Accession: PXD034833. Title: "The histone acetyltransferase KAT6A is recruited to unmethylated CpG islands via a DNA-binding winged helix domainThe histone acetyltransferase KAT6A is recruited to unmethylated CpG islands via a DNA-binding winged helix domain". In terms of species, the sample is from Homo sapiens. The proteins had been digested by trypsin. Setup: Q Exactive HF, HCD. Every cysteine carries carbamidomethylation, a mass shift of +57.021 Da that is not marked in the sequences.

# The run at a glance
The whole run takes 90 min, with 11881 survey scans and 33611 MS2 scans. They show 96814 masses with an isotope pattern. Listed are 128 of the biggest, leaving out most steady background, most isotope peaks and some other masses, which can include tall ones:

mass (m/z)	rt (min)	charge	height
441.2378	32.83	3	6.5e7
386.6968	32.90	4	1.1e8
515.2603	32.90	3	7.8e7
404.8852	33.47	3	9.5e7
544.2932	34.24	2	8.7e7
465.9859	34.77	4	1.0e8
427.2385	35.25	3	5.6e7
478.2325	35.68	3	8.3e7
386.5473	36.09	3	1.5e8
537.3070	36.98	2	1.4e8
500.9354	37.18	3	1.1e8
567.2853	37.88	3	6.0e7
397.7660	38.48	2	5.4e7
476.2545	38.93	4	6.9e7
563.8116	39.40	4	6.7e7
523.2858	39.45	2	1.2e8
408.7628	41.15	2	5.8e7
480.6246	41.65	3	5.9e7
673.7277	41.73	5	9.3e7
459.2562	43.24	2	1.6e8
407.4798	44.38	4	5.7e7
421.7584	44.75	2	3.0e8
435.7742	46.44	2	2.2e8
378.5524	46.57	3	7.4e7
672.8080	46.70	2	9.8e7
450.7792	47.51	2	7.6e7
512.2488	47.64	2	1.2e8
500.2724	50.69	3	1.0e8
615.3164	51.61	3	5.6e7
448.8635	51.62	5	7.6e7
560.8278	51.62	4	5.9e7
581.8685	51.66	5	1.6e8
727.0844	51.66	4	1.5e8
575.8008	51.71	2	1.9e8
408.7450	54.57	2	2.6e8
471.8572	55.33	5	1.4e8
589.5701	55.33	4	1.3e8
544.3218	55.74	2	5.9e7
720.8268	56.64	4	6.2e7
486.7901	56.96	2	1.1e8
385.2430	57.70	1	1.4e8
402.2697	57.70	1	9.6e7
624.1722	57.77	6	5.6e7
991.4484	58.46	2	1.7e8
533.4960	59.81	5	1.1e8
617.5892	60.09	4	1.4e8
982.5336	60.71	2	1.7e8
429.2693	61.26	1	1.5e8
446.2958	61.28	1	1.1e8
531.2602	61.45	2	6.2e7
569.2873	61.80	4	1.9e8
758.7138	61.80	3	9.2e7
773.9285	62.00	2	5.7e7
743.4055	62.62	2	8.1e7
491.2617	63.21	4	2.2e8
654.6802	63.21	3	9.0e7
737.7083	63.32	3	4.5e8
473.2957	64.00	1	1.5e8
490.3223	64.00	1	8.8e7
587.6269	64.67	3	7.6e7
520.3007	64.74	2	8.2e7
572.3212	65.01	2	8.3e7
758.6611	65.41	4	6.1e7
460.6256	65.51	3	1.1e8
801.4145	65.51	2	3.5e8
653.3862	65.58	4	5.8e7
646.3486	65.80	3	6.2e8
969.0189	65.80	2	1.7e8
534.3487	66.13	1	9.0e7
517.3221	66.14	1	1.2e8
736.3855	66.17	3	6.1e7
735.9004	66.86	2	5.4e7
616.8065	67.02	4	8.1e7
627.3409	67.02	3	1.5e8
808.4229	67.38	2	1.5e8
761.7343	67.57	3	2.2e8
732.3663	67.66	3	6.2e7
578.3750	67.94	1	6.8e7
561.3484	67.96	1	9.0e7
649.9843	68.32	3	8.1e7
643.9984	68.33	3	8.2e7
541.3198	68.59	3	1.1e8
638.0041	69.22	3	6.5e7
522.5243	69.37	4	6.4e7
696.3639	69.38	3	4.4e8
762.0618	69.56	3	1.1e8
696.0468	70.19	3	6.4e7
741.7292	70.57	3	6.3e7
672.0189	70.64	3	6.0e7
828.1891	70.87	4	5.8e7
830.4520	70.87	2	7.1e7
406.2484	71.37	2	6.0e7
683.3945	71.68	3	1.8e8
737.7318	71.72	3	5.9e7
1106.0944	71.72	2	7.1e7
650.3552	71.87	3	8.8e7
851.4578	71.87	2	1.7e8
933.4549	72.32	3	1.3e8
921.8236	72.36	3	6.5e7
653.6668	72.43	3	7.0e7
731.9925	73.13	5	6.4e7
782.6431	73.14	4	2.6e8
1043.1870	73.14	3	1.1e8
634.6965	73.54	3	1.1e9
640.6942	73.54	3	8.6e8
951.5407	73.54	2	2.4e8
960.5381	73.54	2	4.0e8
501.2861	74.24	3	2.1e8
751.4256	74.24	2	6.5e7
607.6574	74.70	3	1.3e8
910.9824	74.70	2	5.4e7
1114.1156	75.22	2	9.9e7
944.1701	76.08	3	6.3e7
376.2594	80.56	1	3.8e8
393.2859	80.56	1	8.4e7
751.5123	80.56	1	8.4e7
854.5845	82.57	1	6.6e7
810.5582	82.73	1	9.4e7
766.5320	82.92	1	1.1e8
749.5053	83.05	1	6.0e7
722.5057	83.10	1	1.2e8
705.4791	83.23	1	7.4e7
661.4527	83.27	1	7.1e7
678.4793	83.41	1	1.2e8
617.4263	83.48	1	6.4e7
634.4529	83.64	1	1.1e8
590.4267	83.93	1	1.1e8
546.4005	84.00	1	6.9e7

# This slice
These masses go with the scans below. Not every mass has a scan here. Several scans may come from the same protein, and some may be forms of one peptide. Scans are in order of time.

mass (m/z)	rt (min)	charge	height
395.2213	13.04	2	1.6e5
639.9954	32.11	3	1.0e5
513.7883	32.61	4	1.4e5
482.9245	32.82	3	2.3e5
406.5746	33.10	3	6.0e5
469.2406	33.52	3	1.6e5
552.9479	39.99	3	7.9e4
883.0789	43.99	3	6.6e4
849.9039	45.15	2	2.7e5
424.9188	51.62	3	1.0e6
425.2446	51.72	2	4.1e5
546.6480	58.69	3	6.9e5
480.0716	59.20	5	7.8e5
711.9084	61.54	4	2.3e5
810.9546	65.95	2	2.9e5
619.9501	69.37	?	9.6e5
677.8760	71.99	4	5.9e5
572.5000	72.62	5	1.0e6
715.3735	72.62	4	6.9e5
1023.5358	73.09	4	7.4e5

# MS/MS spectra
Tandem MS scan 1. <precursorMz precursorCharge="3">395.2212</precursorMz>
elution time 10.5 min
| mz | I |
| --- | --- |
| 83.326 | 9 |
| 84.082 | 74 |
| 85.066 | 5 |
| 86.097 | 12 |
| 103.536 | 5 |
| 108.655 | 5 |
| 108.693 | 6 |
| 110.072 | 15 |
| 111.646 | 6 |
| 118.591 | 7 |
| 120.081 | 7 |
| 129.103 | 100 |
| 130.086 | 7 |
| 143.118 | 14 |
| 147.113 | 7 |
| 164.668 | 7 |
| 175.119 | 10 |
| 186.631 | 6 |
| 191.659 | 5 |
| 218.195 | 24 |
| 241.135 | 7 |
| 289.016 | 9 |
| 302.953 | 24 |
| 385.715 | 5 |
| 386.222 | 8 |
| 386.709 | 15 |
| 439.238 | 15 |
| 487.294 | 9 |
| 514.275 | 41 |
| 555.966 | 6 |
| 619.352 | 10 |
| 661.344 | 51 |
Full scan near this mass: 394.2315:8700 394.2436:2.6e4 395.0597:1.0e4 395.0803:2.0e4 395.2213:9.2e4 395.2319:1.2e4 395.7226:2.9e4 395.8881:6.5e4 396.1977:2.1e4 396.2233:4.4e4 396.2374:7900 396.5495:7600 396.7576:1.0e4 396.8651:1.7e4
What each peak is: -
Peptide matches: no reliable match

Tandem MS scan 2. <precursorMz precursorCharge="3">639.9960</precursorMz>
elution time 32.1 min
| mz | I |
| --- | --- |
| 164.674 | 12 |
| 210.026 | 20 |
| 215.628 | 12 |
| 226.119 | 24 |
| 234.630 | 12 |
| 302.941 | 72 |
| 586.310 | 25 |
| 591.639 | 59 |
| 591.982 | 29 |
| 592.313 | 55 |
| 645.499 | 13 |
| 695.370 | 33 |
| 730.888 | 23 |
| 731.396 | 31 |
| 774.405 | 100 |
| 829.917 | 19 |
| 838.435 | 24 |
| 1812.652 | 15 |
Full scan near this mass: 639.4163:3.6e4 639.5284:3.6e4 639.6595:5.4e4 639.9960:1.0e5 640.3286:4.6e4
What each peak is:
774.405	y7
591.639	y17^3
695.370	y13^2
731.396	y14^2 iso1
838.435	y16^2
730.888	y14^2
829.917	y16-17^2
Peptide matches:
#1 SGPQSASTAVKERPASSEK with an M+1 precursor (prob. 60%)
#2 something else (prob. 40%)
From: Death-inducer obliterator 1 (DIDO1, Q9BTC0), if the peptide is right

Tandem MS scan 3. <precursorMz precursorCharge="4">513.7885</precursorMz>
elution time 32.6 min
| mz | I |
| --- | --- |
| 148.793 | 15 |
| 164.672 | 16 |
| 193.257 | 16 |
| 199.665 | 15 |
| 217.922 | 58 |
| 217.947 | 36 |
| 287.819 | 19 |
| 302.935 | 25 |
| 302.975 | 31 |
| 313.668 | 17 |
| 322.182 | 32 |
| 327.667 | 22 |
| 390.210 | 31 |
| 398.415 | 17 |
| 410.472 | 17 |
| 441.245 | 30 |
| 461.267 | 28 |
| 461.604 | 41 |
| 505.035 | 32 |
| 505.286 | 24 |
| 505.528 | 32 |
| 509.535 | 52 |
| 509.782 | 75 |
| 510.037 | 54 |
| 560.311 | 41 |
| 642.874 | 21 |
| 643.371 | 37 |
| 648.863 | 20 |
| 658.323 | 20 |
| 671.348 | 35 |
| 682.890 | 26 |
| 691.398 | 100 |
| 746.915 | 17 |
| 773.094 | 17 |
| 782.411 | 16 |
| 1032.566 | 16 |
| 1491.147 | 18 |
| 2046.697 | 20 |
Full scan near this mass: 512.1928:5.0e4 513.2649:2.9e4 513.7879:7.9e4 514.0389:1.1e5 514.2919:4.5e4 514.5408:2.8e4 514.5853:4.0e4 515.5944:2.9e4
What each peak is:
691.398	y12^2
509.782	precursor-17^4 iso1
510.037	precursor-17^4 iso2
509.535	precursor-17^4
461.604	y12^3 iso1
560.311	y5
671.348	b5
390.210	y3
461.267	y12^3
682.890	y12-17^2
327.667	b5-17^2
642.874	y11^2
746.915	b12^2
Peptide matches:
#1 KREQEPTERPLKGIQSR (prob. 90%)
From: Death-inducer obliterator 1 (DIDO1, Q9BTC0)

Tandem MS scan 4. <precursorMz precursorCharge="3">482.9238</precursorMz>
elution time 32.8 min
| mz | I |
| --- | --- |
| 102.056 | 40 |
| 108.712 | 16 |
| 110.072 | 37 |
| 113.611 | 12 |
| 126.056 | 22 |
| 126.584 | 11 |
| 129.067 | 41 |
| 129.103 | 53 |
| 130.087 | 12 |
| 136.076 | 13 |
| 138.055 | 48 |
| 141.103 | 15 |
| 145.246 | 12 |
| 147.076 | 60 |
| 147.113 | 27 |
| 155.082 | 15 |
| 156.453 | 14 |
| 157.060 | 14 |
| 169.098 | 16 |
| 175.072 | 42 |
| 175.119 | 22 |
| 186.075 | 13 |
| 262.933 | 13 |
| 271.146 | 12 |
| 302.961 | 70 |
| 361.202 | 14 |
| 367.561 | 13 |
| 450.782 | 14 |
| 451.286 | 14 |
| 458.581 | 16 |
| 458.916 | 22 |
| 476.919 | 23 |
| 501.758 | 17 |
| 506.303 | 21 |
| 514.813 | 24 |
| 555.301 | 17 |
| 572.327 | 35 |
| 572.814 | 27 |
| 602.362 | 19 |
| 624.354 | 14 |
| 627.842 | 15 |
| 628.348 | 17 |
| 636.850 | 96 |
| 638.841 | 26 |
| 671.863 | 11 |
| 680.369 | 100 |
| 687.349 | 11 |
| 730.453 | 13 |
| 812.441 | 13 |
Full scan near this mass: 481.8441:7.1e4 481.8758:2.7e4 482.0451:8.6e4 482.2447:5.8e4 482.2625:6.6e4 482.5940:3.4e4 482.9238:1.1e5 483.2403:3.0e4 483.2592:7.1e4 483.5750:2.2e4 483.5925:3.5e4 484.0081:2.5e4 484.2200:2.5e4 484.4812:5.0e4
What each peak is:
680.369	y12^2
636.850	y11^2
147.076	a2
129.103	y1-18
175.072	b2
102.056	imm. E
572.327	y10^2
147.113	y1
514.813	y9^2
476.919	precursor-18^3
506.303	y9-17^2
602.362	y5
628.348	y11-17^2
627.842	y11-18^2
157.060	b2-18
451.286	y8^2 iso1
450.782	y8^2
730.453	y6
130.087	y1-17
671.863	y12-17^2
Peptide matches:
#1 SSEDQGIKGRIEK (prob. 99%)
From: Death-inducer obliterator 1 (DIDO1, Q9BTC0)

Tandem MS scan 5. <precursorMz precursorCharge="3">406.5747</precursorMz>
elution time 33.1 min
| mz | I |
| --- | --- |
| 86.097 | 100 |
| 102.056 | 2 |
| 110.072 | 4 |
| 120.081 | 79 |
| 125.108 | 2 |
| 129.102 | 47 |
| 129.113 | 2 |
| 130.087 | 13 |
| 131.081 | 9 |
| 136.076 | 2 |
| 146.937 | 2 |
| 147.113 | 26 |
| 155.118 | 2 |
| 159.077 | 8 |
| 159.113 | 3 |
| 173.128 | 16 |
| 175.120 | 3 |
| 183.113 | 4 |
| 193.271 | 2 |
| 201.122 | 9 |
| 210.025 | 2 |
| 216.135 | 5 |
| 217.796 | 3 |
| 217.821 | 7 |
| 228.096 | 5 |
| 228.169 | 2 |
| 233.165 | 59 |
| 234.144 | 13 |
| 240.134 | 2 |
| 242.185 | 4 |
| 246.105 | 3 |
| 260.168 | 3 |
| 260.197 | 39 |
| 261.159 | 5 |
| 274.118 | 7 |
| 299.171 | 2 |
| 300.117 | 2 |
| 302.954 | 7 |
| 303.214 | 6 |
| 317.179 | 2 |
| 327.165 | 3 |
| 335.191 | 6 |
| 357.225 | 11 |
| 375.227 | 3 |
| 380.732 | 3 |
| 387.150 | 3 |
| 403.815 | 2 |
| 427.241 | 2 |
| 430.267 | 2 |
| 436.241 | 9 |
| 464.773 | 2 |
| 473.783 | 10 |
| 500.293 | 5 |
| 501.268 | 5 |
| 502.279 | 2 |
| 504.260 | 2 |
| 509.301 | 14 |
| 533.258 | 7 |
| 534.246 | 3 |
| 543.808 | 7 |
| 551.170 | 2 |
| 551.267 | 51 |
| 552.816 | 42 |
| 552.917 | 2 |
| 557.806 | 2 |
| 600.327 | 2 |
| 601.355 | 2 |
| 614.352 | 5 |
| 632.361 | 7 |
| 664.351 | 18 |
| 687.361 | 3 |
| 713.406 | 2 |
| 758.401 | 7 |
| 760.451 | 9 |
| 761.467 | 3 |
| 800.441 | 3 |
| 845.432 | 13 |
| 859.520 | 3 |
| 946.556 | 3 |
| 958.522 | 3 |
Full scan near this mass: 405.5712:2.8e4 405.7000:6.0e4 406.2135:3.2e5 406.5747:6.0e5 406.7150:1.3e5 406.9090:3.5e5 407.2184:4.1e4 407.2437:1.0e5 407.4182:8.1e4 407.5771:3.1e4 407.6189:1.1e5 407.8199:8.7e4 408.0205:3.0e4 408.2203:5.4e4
What each peak is:
86.097	imm. L/I
129.102	y1-18
552.816	y10^2
260.197	y2
147.113	y1
173.128	a2
509.301	y9^2
130.087	y1-17
473.783	y8^2
760.451	y6
131.081	SA-28 internal
201.122	b2
159.077	SA internal
543.808	y10-18^2
632.361	y5
500.293	y9-18^2
501.268	KKED internal
614.352	y5-18
242.185	y2-18
183.113	b2-18
958.522	b9
375.227	y3
859.520	y7
380.732	y6^2
946.556	y8
430.267	y7^2
102.056	imm. E
464.773	y8-18^2
228.169	VK internal
Peptide matches:
#1 LSASVKKEDLK (prob. 99%)
From: Death-inducer obliterator 1 (DIDO1, Q9BTC0)
Another precursor seems to contribute: FIDTTSK (2+), giving y2 234.144, b2 261.159, y3 335.191, y4 436.241, y5 551.267, y6 664.351

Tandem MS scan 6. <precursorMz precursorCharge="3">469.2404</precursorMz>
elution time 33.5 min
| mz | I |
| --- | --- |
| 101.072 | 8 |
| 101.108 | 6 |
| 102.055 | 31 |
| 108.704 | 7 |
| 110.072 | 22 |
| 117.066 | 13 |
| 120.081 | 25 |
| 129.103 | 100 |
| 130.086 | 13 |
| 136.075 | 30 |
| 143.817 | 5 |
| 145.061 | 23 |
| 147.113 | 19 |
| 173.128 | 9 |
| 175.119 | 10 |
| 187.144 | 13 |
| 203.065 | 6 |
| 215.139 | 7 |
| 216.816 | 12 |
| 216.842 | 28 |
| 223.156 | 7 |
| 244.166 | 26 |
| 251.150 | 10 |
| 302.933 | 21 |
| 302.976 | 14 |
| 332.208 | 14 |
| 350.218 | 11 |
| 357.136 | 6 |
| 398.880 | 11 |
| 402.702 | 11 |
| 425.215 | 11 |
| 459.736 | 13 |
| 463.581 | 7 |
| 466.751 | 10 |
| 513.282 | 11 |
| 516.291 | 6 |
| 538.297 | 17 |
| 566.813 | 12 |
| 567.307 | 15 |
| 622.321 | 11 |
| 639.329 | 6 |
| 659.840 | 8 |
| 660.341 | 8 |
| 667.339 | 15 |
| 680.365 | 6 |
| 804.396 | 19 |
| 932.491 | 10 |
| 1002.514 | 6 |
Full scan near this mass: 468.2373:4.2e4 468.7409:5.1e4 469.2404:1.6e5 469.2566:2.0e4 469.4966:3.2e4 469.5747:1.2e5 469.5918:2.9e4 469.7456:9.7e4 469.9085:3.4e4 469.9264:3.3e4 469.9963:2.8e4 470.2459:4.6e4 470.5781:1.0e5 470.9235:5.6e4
What each peak is:
102.055	imm. E
136.075	imm. Y
145.061	b2
110.072	imm. H
804.396	y6
538.297	y4
667.339	y5
117.066	a2
566.813	y9^2
402.702	y6^2
622.321	y10-18^2
425.215	y3
466.751	y7^2
175.119	y1
932.491	y7
660.341	y11^2 iso1
659.840	y11^2
101.108	imm. K
357.136	b4-18
516.291	y8^2
Peptide matches:
#1 SGETVKHEISYR (prob. 99%)
From: Protein CASC3 (CASC3, O15234)

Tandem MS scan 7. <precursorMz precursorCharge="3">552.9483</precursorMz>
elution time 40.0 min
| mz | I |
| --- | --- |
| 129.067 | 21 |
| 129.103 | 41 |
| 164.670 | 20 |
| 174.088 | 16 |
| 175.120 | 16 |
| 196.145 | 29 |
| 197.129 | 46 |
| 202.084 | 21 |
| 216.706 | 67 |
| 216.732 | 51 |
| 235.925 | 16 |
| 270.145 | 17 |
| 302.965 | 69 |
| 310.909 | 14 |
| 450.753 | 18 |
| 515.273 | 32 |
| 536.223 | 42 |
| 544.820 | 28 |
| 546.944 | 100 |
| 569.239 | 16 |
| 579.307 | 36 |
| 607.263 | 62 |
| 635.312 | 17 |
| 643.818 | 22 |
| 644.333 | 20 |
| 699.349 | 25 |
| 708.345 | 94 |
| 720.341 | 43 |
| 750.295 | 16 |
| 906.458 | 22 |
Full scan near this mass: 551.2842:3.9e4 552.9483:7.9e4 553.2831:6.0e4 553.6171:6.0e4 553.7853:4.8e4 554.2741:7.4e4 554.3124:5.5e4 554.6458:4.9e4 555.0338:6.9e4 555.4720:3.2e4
What each peak is:
546.944	precursor-18^3
708.345	y11^2
579.307	y9^2
515.273	y8^2
699.349	y11-18^2
643.818	y10^2
450.753	y7^2
635.312	y10-17^2
175.120	y1
Peptide matches:
#1 QLEEQEEALRQQR (prob. 99%)
From: Death-inducer obliterator 1 (DIDO1, Q9BTC0)

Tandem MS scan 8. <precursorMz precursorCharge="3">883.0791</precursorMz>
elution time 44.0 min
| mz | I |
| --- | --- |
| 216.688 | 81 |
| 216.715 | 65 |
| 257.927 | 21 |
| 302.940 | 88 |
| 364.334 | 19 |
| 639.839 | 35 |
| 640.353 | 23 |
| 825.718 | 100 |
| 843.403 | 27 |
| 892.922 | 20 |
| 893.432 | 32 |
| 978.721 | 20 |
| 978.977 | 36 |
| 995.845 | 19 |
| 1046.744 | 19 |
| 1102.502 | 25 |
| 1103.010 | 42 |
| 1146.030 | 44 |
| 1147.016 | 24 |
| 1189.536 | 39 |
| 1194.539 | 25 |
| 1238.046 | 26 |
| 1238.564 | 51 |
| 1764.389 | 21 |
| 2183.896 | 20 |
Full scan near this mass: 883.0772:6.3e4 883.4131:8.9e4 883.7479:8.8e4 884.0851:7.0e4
What each peak is:
1146.030	y22^2
1103.010	y21^2 iso1
1189.536	y23^2
978.977	y19^2
893.432	y17^2 iso1
843.403	y7
1238.046	y24^2
1102.502	y21^2
892.922	y17^2
Peptide matches:
#1 TAPSSSCTAVASAASRPDSTHMVEAR (prob. 60%)
#2 something else (prob. 40%)
From: Death-inducer obliterator 1 (DIDO1, Q9BTC0), if the peptide is right

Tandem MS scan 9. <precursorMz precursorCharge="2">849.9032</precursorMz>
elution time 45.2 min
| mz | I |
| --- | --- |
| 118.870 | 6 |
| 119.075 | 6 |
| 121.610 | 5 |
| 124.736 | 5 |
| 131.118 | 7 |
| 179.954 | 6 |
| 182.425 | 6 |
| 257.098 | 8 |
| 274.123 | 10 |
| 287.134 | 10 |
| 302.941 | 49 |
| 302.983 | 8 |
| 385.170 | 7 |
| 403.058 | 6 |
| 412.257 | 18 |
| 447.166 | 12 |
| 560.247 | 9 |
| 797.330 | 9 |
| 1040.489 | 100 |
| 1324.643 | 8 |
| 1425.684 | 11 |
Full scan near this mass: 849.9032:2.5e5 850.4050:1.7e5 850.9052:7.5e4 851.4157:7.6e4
What each peak is:
1040.489	y10
412.257	y4
447.166	CTGQ internal
1425.684	y14
287.134	TGQ internal
274.123	b2
560.247	b5
1324.643	y13
385.170	PSAE internal
Peptide matches:
#1 ICTGQVPSAEDEPAPK (prob. 90%)
From: Death-inducer obliterator 1 (DIDO1, Q9BTC0)

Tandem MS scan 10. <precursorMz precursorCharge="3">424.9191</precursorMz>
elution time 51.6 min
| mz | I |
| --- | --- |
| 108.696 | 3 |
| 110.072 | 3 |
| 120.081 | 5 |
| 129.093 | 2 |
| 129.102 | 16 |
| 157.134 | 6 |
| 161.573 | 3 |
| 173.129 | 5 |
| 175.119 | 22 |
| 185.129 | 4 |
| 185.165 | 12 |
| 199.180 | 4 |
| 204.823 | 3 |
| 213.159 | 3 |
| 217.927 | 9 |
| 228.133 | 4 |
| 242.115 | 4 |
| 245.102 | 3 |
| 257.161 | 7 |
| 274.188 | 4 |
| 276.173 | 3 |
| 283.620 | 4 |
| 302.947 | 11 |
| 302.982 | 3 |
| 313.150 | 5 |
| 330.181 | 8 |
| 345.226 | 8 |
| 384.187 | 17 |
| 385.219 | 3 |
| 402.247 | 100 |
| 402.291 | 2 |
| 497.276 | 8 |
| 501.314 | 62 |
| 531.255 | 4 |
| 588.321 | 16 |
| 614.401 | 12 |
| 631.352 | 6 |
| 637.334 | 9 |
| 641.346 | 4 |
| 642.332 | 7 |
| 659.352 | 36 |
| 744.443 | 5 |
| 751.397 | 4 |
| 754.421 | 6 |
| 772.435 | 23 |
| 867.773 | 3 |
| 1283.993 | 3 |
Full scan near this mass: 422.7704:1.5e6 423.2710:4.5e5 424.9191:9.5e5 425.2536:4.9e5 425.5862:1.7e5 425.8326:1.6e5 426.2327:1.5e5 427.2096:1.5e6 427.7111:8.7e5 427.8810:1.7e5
What each peak is:
402.247	y4
501.314	y5
659.352	b7
772.435	b8
175.119	y1
384.187	PGSAA internal
588.321	b6
614.401	y6
185.165	LV-28 internal
345.226	y3
330.181	b7^2
497.276	PGSAAL internal
642.332	b7-17
257.161	y2-17
157.134	AL-28 internal
754.421	b8-18
744.443	a8
120.081	imm. F
313.150	PGSA internal
228.133	VGA internal
185.129	AL internal
274.188	y2
641.346	b7-18
242.115	PGS internal
385.219	y4-17
213.159	LV internal
276.173	b2
Peptide matches:
#1 KFPGSAALVGAVR (prob. 99%)
From: Death-inducer obliterator 1 (DIDO1, Q9BTC0)

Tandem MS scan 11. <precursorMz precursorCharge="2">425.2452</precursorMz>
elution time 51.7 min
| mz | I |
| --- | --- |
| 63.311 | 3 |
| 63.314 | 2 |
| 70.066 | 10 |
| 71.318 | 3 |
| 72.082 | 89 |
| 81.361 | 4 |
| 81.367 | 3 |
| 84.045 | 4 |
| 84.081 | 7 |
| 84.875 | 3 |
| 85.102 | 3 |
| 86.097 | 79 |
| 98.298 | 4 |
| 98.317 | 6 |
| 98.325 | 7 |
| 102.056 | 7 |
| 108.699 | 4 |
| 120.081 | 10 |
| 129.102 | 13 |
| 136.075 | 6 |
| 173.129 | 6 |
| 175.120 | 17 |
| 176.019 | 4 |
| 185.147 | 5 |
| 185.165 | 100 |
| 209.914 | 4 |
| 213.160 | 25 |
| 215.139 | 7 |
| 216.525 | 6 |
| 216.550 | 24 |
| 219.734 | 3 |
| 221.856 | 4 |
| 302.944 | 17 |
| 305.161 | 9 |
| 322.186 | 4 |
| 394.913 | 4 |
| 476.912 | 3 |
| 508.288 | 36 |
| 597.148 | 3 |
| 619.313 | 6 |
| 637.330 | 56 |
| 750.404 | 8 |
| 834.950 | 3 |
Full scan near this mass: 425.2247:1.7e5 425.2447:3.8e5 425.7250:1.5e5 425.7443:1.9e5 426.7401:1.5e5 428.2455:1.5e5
What each peak is:
185.165	a2
72.082	imm. V
86.097	imm. L/I
637.330	y5
508.288	y4
213.160	b2
175.120	y1
120.081	imm. F
305.161	y2-17
102.056	imm. E
619.313	y5-18
84.045	imm. E-18
322.186	y2
Peptide matches:
#1 VLESVFR (prob. 90%)
#2 LVESVFR (prob. 10%)
More than one peptide fits the precursor and some of the fragments.
From: Polycomb group RING finger protein 6 (PCGF6, Q9BYE7)

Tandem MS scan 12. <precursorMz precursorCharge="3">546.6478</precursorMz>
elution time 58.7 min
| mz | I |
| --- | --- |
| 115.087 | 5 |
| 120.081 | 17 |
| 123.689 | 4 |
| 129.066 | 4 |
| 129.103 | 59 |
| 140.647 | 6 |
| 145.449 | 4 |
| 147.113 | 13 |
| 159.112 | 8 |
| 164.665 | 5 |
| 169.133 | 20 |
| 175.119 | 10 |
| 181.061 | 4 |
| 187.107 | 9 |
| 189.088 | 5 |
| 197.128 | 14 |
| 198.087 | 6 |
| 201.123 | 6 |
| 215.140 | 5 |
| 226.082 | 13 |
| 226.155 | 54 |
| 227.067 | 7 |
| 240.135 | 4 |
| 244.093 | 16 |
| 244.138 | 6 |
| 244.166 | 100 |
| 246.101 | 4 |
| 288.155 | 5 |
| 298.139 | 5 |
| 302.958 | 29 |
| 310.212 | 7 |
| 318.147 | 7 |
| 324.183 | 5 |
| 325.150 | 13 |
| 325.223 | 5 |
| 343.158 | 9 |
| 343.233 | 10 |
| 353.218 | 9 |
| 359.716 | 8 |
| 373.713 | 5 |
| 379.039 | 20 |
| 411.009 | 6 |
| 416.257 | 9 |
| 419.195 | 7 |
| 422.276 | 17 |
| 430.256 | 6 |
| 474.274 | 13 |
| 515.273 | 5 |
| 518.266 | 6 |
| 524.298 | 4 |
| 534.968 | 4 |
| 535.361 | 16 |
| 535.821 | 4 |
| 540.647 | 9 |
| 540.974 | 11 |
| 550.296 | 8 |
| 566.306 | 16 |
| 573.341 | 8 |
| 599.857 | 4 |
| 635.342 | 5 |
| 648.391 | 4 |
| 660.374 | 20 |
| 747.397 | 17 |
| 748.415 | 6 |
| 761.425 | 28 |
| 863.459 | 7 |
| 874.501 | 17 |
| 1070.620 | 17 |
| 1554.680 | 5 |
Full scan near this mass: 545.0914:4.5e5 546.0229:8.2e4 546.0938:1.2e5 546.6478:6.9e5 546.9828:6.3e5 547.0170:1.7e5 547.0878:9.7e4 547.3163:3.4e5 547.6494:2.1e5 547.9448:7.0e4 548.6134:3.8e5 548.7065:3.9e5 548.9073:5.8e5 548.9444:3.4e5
What each peak is:
244.166	y2
129.103	y1-18
226.155	y2-18
761.425	y7
660.374	y6
169.133	VP-28 internal
1070.620	y10
874.501	y8
422.276	VPKP internal
747.397	b7-17
535.361	PKPVL internal
244.093	b2
197.128	VP internal
147.113	y1
325.150	b3-18
226.082	b2-18
474.274	y4
540.974	precursor-17^3
343.233	y3
187.107	SV internal
540.647	precursor-18^3
343.158	b3
159.112	SV-28 internal
573.341	y5
550.296	b5-18
419.195	TSVM internal
227.067	b2-17
310.212	PVL internal
318.147	SVM internal
430.256	b8-18^2
189.088	TS internal
373.713	b7-18^2
325.223	y3-18
288.155	TSV internal
324.183	b6-18^2
215.140	LT internal
524.298	b10-18^2
648.391	y12^2
599.857	y11^2
535.821	y10^2
Peptide matches:
#1 QDVPKPVLTSVMVPK (prob. 99%)
From: Death-inducer obliterator 1 (DIDO1, Q9BTC0)

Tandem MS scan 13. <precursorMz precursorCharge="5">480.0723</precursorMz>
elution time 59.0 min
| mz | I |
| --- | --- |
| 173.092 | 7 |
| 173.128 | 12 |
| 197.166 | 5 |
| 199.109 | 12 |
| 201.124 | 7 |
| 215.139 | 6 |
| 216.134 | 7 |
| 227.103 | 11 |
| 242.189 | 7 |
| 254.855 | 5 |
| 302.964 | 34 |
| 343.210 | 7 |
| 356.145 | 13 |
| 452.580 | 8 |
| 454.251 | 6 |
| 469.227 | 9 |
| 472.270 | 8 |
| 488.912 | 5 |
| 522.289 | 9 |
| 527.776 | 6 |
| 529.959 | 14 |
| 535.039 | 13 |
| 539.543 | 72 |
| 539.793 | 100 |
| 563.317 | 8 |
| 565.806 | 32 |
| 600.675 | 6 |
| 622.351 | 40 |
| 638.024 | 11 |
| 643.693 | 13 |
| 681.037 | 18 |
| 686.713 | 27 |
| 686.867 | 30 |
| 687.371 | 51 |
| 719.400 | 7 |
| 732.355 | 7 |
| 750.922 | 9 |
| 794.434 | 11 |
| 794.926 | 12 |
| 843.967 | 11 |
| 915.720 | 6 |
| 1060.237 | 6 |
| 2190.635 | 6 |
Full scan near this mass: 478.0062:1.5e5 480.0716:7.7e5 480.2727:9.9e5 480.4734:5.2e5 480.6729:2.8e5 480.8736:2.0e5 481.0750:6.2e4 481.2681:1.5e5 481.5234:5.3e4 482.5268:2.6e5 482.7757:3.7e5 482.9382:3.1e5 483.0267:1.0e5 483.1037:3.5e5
What each peak is:
622.351	y10^2
565.806	y9^2
686.867	y11^2
686.713	y17^3
529.959	y13^3
356.145	PEE internal
643.693	y16^3
843.967	y14^2
794.434	y13^2
522.289	y8^2
750.922	y12^2
469.227	PEEL internal
719.400	b13-17^2
343.210	y3
242.189	b2
600.675	y15^3
Peptide matches:
#1 LKPEELVSKELSTWKERPAR (prob. 99%)
From: Death-inducer obliterator 1 (DIDO1, Q9BTC0)

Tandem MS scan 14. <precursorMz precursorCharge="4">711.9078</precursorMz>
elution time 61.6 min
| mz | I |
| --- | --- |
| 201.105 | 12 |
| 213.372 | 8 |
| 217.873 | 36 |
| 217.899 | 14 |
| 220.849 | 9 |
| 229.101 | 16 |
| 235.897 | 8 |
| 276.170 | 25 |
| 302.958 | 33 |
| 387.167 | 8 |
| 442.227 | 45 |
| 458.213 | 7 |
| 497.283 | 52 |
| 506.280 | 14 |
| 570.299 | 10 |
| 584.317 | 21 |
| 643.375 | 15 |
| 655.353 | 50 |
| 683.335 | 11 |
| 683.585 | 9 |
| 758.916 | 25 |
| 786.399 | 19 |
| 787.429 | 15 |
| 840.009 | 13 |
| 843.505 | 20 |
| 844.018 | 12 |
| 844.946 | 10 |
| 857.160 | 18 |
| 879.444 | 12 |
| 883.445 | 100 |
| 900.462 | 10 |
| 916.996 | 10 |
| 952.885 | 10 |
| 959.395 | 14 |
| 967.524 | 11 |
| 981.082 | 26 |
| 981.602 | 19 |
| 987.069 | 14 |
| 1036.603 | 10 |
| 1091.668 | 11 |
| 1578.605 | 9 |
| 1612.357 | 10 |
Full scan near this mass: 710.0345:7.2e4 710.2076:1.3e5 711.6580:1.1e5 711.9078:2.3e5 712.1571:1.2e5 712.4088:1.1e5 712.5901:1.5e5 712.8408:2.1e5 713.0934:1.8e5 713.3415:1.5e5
What each peak is:
883.445	y9
497.283	y5
655.353	y7
442.227	y9^2
981.082	b20^2
276.170	b2
584.317	y6
786.399	y8
229.101	PM internal
987.069	y20^2
201.105	PM-28 internal
570.299	b6-18
1036.603	y21^2
Peptide matches:
#1 KFPGSAALVGAVRKPVVPSVPMASPAPGR with an M+1 precursor (prob. 90%)
From: Death-inducer obliterator 1 (DIDO1, Q9BTC0)

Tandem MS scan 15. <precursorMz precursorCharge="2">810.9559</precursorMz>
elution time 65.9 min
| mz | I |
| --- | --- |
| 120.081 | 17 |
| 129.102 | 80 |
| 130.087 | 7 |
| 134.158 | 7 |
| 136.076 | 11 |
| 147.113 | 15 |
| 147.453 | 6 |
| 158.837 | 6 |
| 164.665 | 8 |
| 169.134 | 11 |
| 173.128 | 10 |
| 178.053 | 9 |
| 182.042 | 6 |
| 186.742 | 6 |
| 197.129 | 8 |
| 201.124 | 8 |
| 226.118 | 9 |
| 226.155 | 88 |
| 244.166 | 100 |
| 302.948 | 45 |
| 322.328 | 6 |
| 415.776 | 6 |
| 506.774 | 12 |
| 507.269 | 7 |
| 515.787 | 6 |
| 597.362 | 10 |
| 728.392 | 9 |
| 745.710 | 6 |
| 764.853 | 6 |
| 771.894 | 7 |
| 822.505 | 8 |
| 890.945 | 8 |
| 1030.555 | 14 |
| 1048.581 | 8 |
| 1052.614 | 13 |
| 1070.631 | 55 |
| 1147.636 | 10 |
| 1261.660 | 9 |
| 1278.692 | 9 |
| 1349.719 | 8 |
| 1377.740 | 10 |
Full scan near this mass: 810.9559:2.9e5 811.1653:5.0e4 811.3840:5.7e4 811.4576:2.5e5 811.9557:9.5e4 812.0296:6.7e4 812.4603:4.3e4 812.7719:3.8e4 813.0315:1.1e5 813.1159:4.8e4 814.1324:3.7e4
Relative to scan 12, the neutral mass is about 17.02 Da lighter. Shared peaks include that scan's y1, y2 and y10.
What each peak is:
244.166	y2
226.155	y2-18
129.102	y1-18
1070.631	y10
147.113	y1
1030.555	b10-18
1052.614	y10-18
1147.636	b11
1377.740	b13
597.362	PVLTSV internal
1261.660	b12-17
1278.692	b12
1048.581	b10
130.087	y1-17
515.787	b10-18^2
Peptide matches:
#1 [Gln->pyro-Glu]-QDVPKPVLTSVMVPK (prob. 90%)
From: Death-inducer obliterator 1 (DIDO1, Q9BTC0)

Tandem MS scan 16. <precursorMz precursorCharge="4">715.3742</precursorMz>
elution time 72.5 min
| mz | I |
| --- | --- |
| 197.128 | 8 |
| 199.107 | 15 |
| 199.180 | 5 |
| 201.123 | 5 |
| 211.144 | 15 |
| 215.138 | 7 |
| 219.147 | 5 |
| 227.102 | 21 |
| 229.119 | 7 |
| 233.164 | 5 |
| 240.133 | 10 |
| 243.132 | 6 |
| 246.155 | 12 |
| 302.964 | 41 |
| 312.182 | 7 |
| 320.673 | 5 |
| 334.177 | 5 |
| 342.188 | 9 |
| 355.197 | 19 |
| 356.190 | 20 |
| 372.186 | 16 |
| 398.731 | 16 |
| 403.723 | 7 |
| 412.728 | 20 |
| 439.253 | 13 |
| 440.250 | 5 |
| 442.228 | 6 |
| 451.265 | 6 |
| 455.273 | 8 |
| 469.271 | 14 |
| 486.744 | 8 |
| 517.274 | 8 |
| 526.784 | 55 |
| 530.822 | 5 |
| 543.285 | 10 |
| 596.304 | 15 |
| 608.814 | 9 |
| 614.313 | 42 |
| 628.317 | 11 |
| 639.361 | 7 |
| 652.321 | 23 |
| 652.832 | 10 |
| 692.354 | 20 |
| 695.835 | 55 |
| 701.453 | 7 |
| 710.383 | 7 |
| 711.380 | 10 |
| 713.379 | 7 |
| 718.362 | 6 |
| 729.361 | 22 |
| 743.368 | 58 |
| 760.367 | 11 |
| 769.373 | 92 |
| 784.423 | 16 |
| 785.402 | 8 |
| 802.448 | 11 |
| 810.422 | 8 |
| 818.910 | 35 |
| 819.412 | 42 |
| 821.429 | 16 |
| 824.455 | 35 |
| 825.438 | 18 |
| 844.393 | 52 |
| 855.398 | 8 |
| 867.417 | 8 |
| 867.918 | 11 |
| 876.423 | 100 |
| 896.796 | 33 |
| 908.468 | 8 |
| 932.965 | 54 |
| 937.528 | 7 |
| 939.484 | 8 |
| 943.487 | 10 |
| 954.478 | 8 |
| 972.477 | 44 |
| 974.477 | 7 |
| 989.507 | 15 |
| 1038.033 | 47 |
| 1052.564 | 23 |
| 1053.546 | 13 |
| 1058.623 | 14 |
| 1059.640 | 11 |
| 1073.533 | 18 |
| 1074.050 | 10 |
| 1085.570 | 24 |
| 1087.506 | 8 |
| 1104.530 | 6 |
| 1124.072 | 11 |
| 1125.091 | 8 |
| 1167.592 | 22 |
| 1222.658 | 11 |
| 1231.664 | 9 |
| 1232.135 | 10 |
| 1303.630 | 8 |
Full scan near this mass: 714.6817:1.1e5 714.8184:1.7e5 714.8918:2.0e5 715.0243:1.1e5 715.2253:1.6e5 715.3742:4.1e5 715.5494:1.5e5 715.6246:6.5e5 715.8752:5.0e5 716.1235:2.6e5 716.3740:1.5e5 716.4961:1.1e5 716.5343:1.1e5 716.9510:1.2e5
What each peak is:
876.423	y15^2
769.373	y13^2
695.835	y12^2
932.965	y16^2
844.393	y7
1038.033	y18^2
972.477	y8
819.412	y14^2 iso1
614.313	PEKSTA internal
818.910	y14^2
896.796	y24^3
1085.570	y9
652.321	y11^2
729.361	y6
1167.592	y21^2
227.102	PE internal
692.354	y18^3
355.197	PEK internal
1073.533	y19^2
821.429	y22^3
784.423	b8
989.507	y17^2
211.144	PL internal
199.107	PE-28 internal
439.253	PLLD internal
1124.072	y20^2
760.367	y13-18^2
628.317	y5
1222.658	b12
867.918	y15-17^2
543.285	y9^2
608.814	y10^2
197.128	VP internal
1303.630	y11
954.478	y8-18
867.417	y15-18^2
486.744	y8^2
713.379	b7
229.119	LD internal
312.182	y2
442.228	PEKS internal
201.123	LD-28 internal
334.177	VFS internal
Peptide matches:
#1 AVPEKSTAPLLDVFSSMLKDTTSQHR (prob. 99%)
From: Death-inducer obliterator 1 (DIDO1, Q9BTC0)

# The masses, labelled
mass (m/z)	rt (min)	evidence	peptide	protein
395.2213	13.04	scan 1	unknown	-
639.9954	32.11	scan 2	SGPQSASTAVKERPASSEK with an M+1 precursor (uncertain)	DIDO1, if the peptide is right
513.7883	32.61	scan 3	KREQEPTERPLKGIQSR	DIDO1
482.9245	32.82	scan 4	SSEDQGIKGRIEK	DIDO1
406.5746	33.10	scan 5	LSASVKKEDLK	DIDO1
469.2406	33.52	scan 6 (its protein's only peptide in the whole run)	SGETVKHEISYR	CASC3 (rests on one peptide)
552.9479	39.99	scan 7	QLEEQEEALRQQR	DIDO1
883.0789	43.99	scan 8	TAPSSSCTAVASAASRPDSTHMVEAR (uncertain)	DIDO1, if the peptide is right
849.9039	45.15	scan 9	ICTGQVPSAEDEPAPK	DIDO1
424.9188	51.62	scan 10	KFPGSAALVGAVR	DIDO1
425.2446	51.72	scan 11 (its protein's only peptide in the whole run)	VLESVFR	PCGF6 (rests on one peptide)
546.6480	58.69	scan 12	QDVPKPVLTSVMVPK	DIDO1
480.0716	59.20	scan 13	LKPEELVSKELSTWKERPAR	DIDO1
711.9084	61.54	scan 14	KFPGSAALVGAVRKPVVPSVPMASPAPGR with an M+1 precursor	DIDO1
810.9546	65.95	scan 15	[Gln->pyro-Glu]-QDVPKPVLTSVMVPK	DIDO1
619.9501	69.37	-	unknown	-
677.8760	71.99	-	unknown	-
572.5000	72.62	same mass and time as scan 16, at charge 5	AVPEKSTAPLLDVFSSMLKDTTSQHR	DIDO1
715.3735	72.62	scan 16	AVPEKSTAPLLDVFSSMLKDTTSQHR	DIDO1
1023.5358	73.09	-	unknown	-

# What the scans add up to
- Scans 3, 4, 5, 7, 9, 10, 12, 13, 14, 15 and 16: 10 peptides of Death-inducer obliterator 1 (DIDO1, Q9BTC0). These scans cover residues 171-187, 360-372, 627-655, 757-776, 820-845, 855-870, 874-884, 996-1010 and 1492-1504 of its 2240 residues. Scans 2 and 8 may belong here too.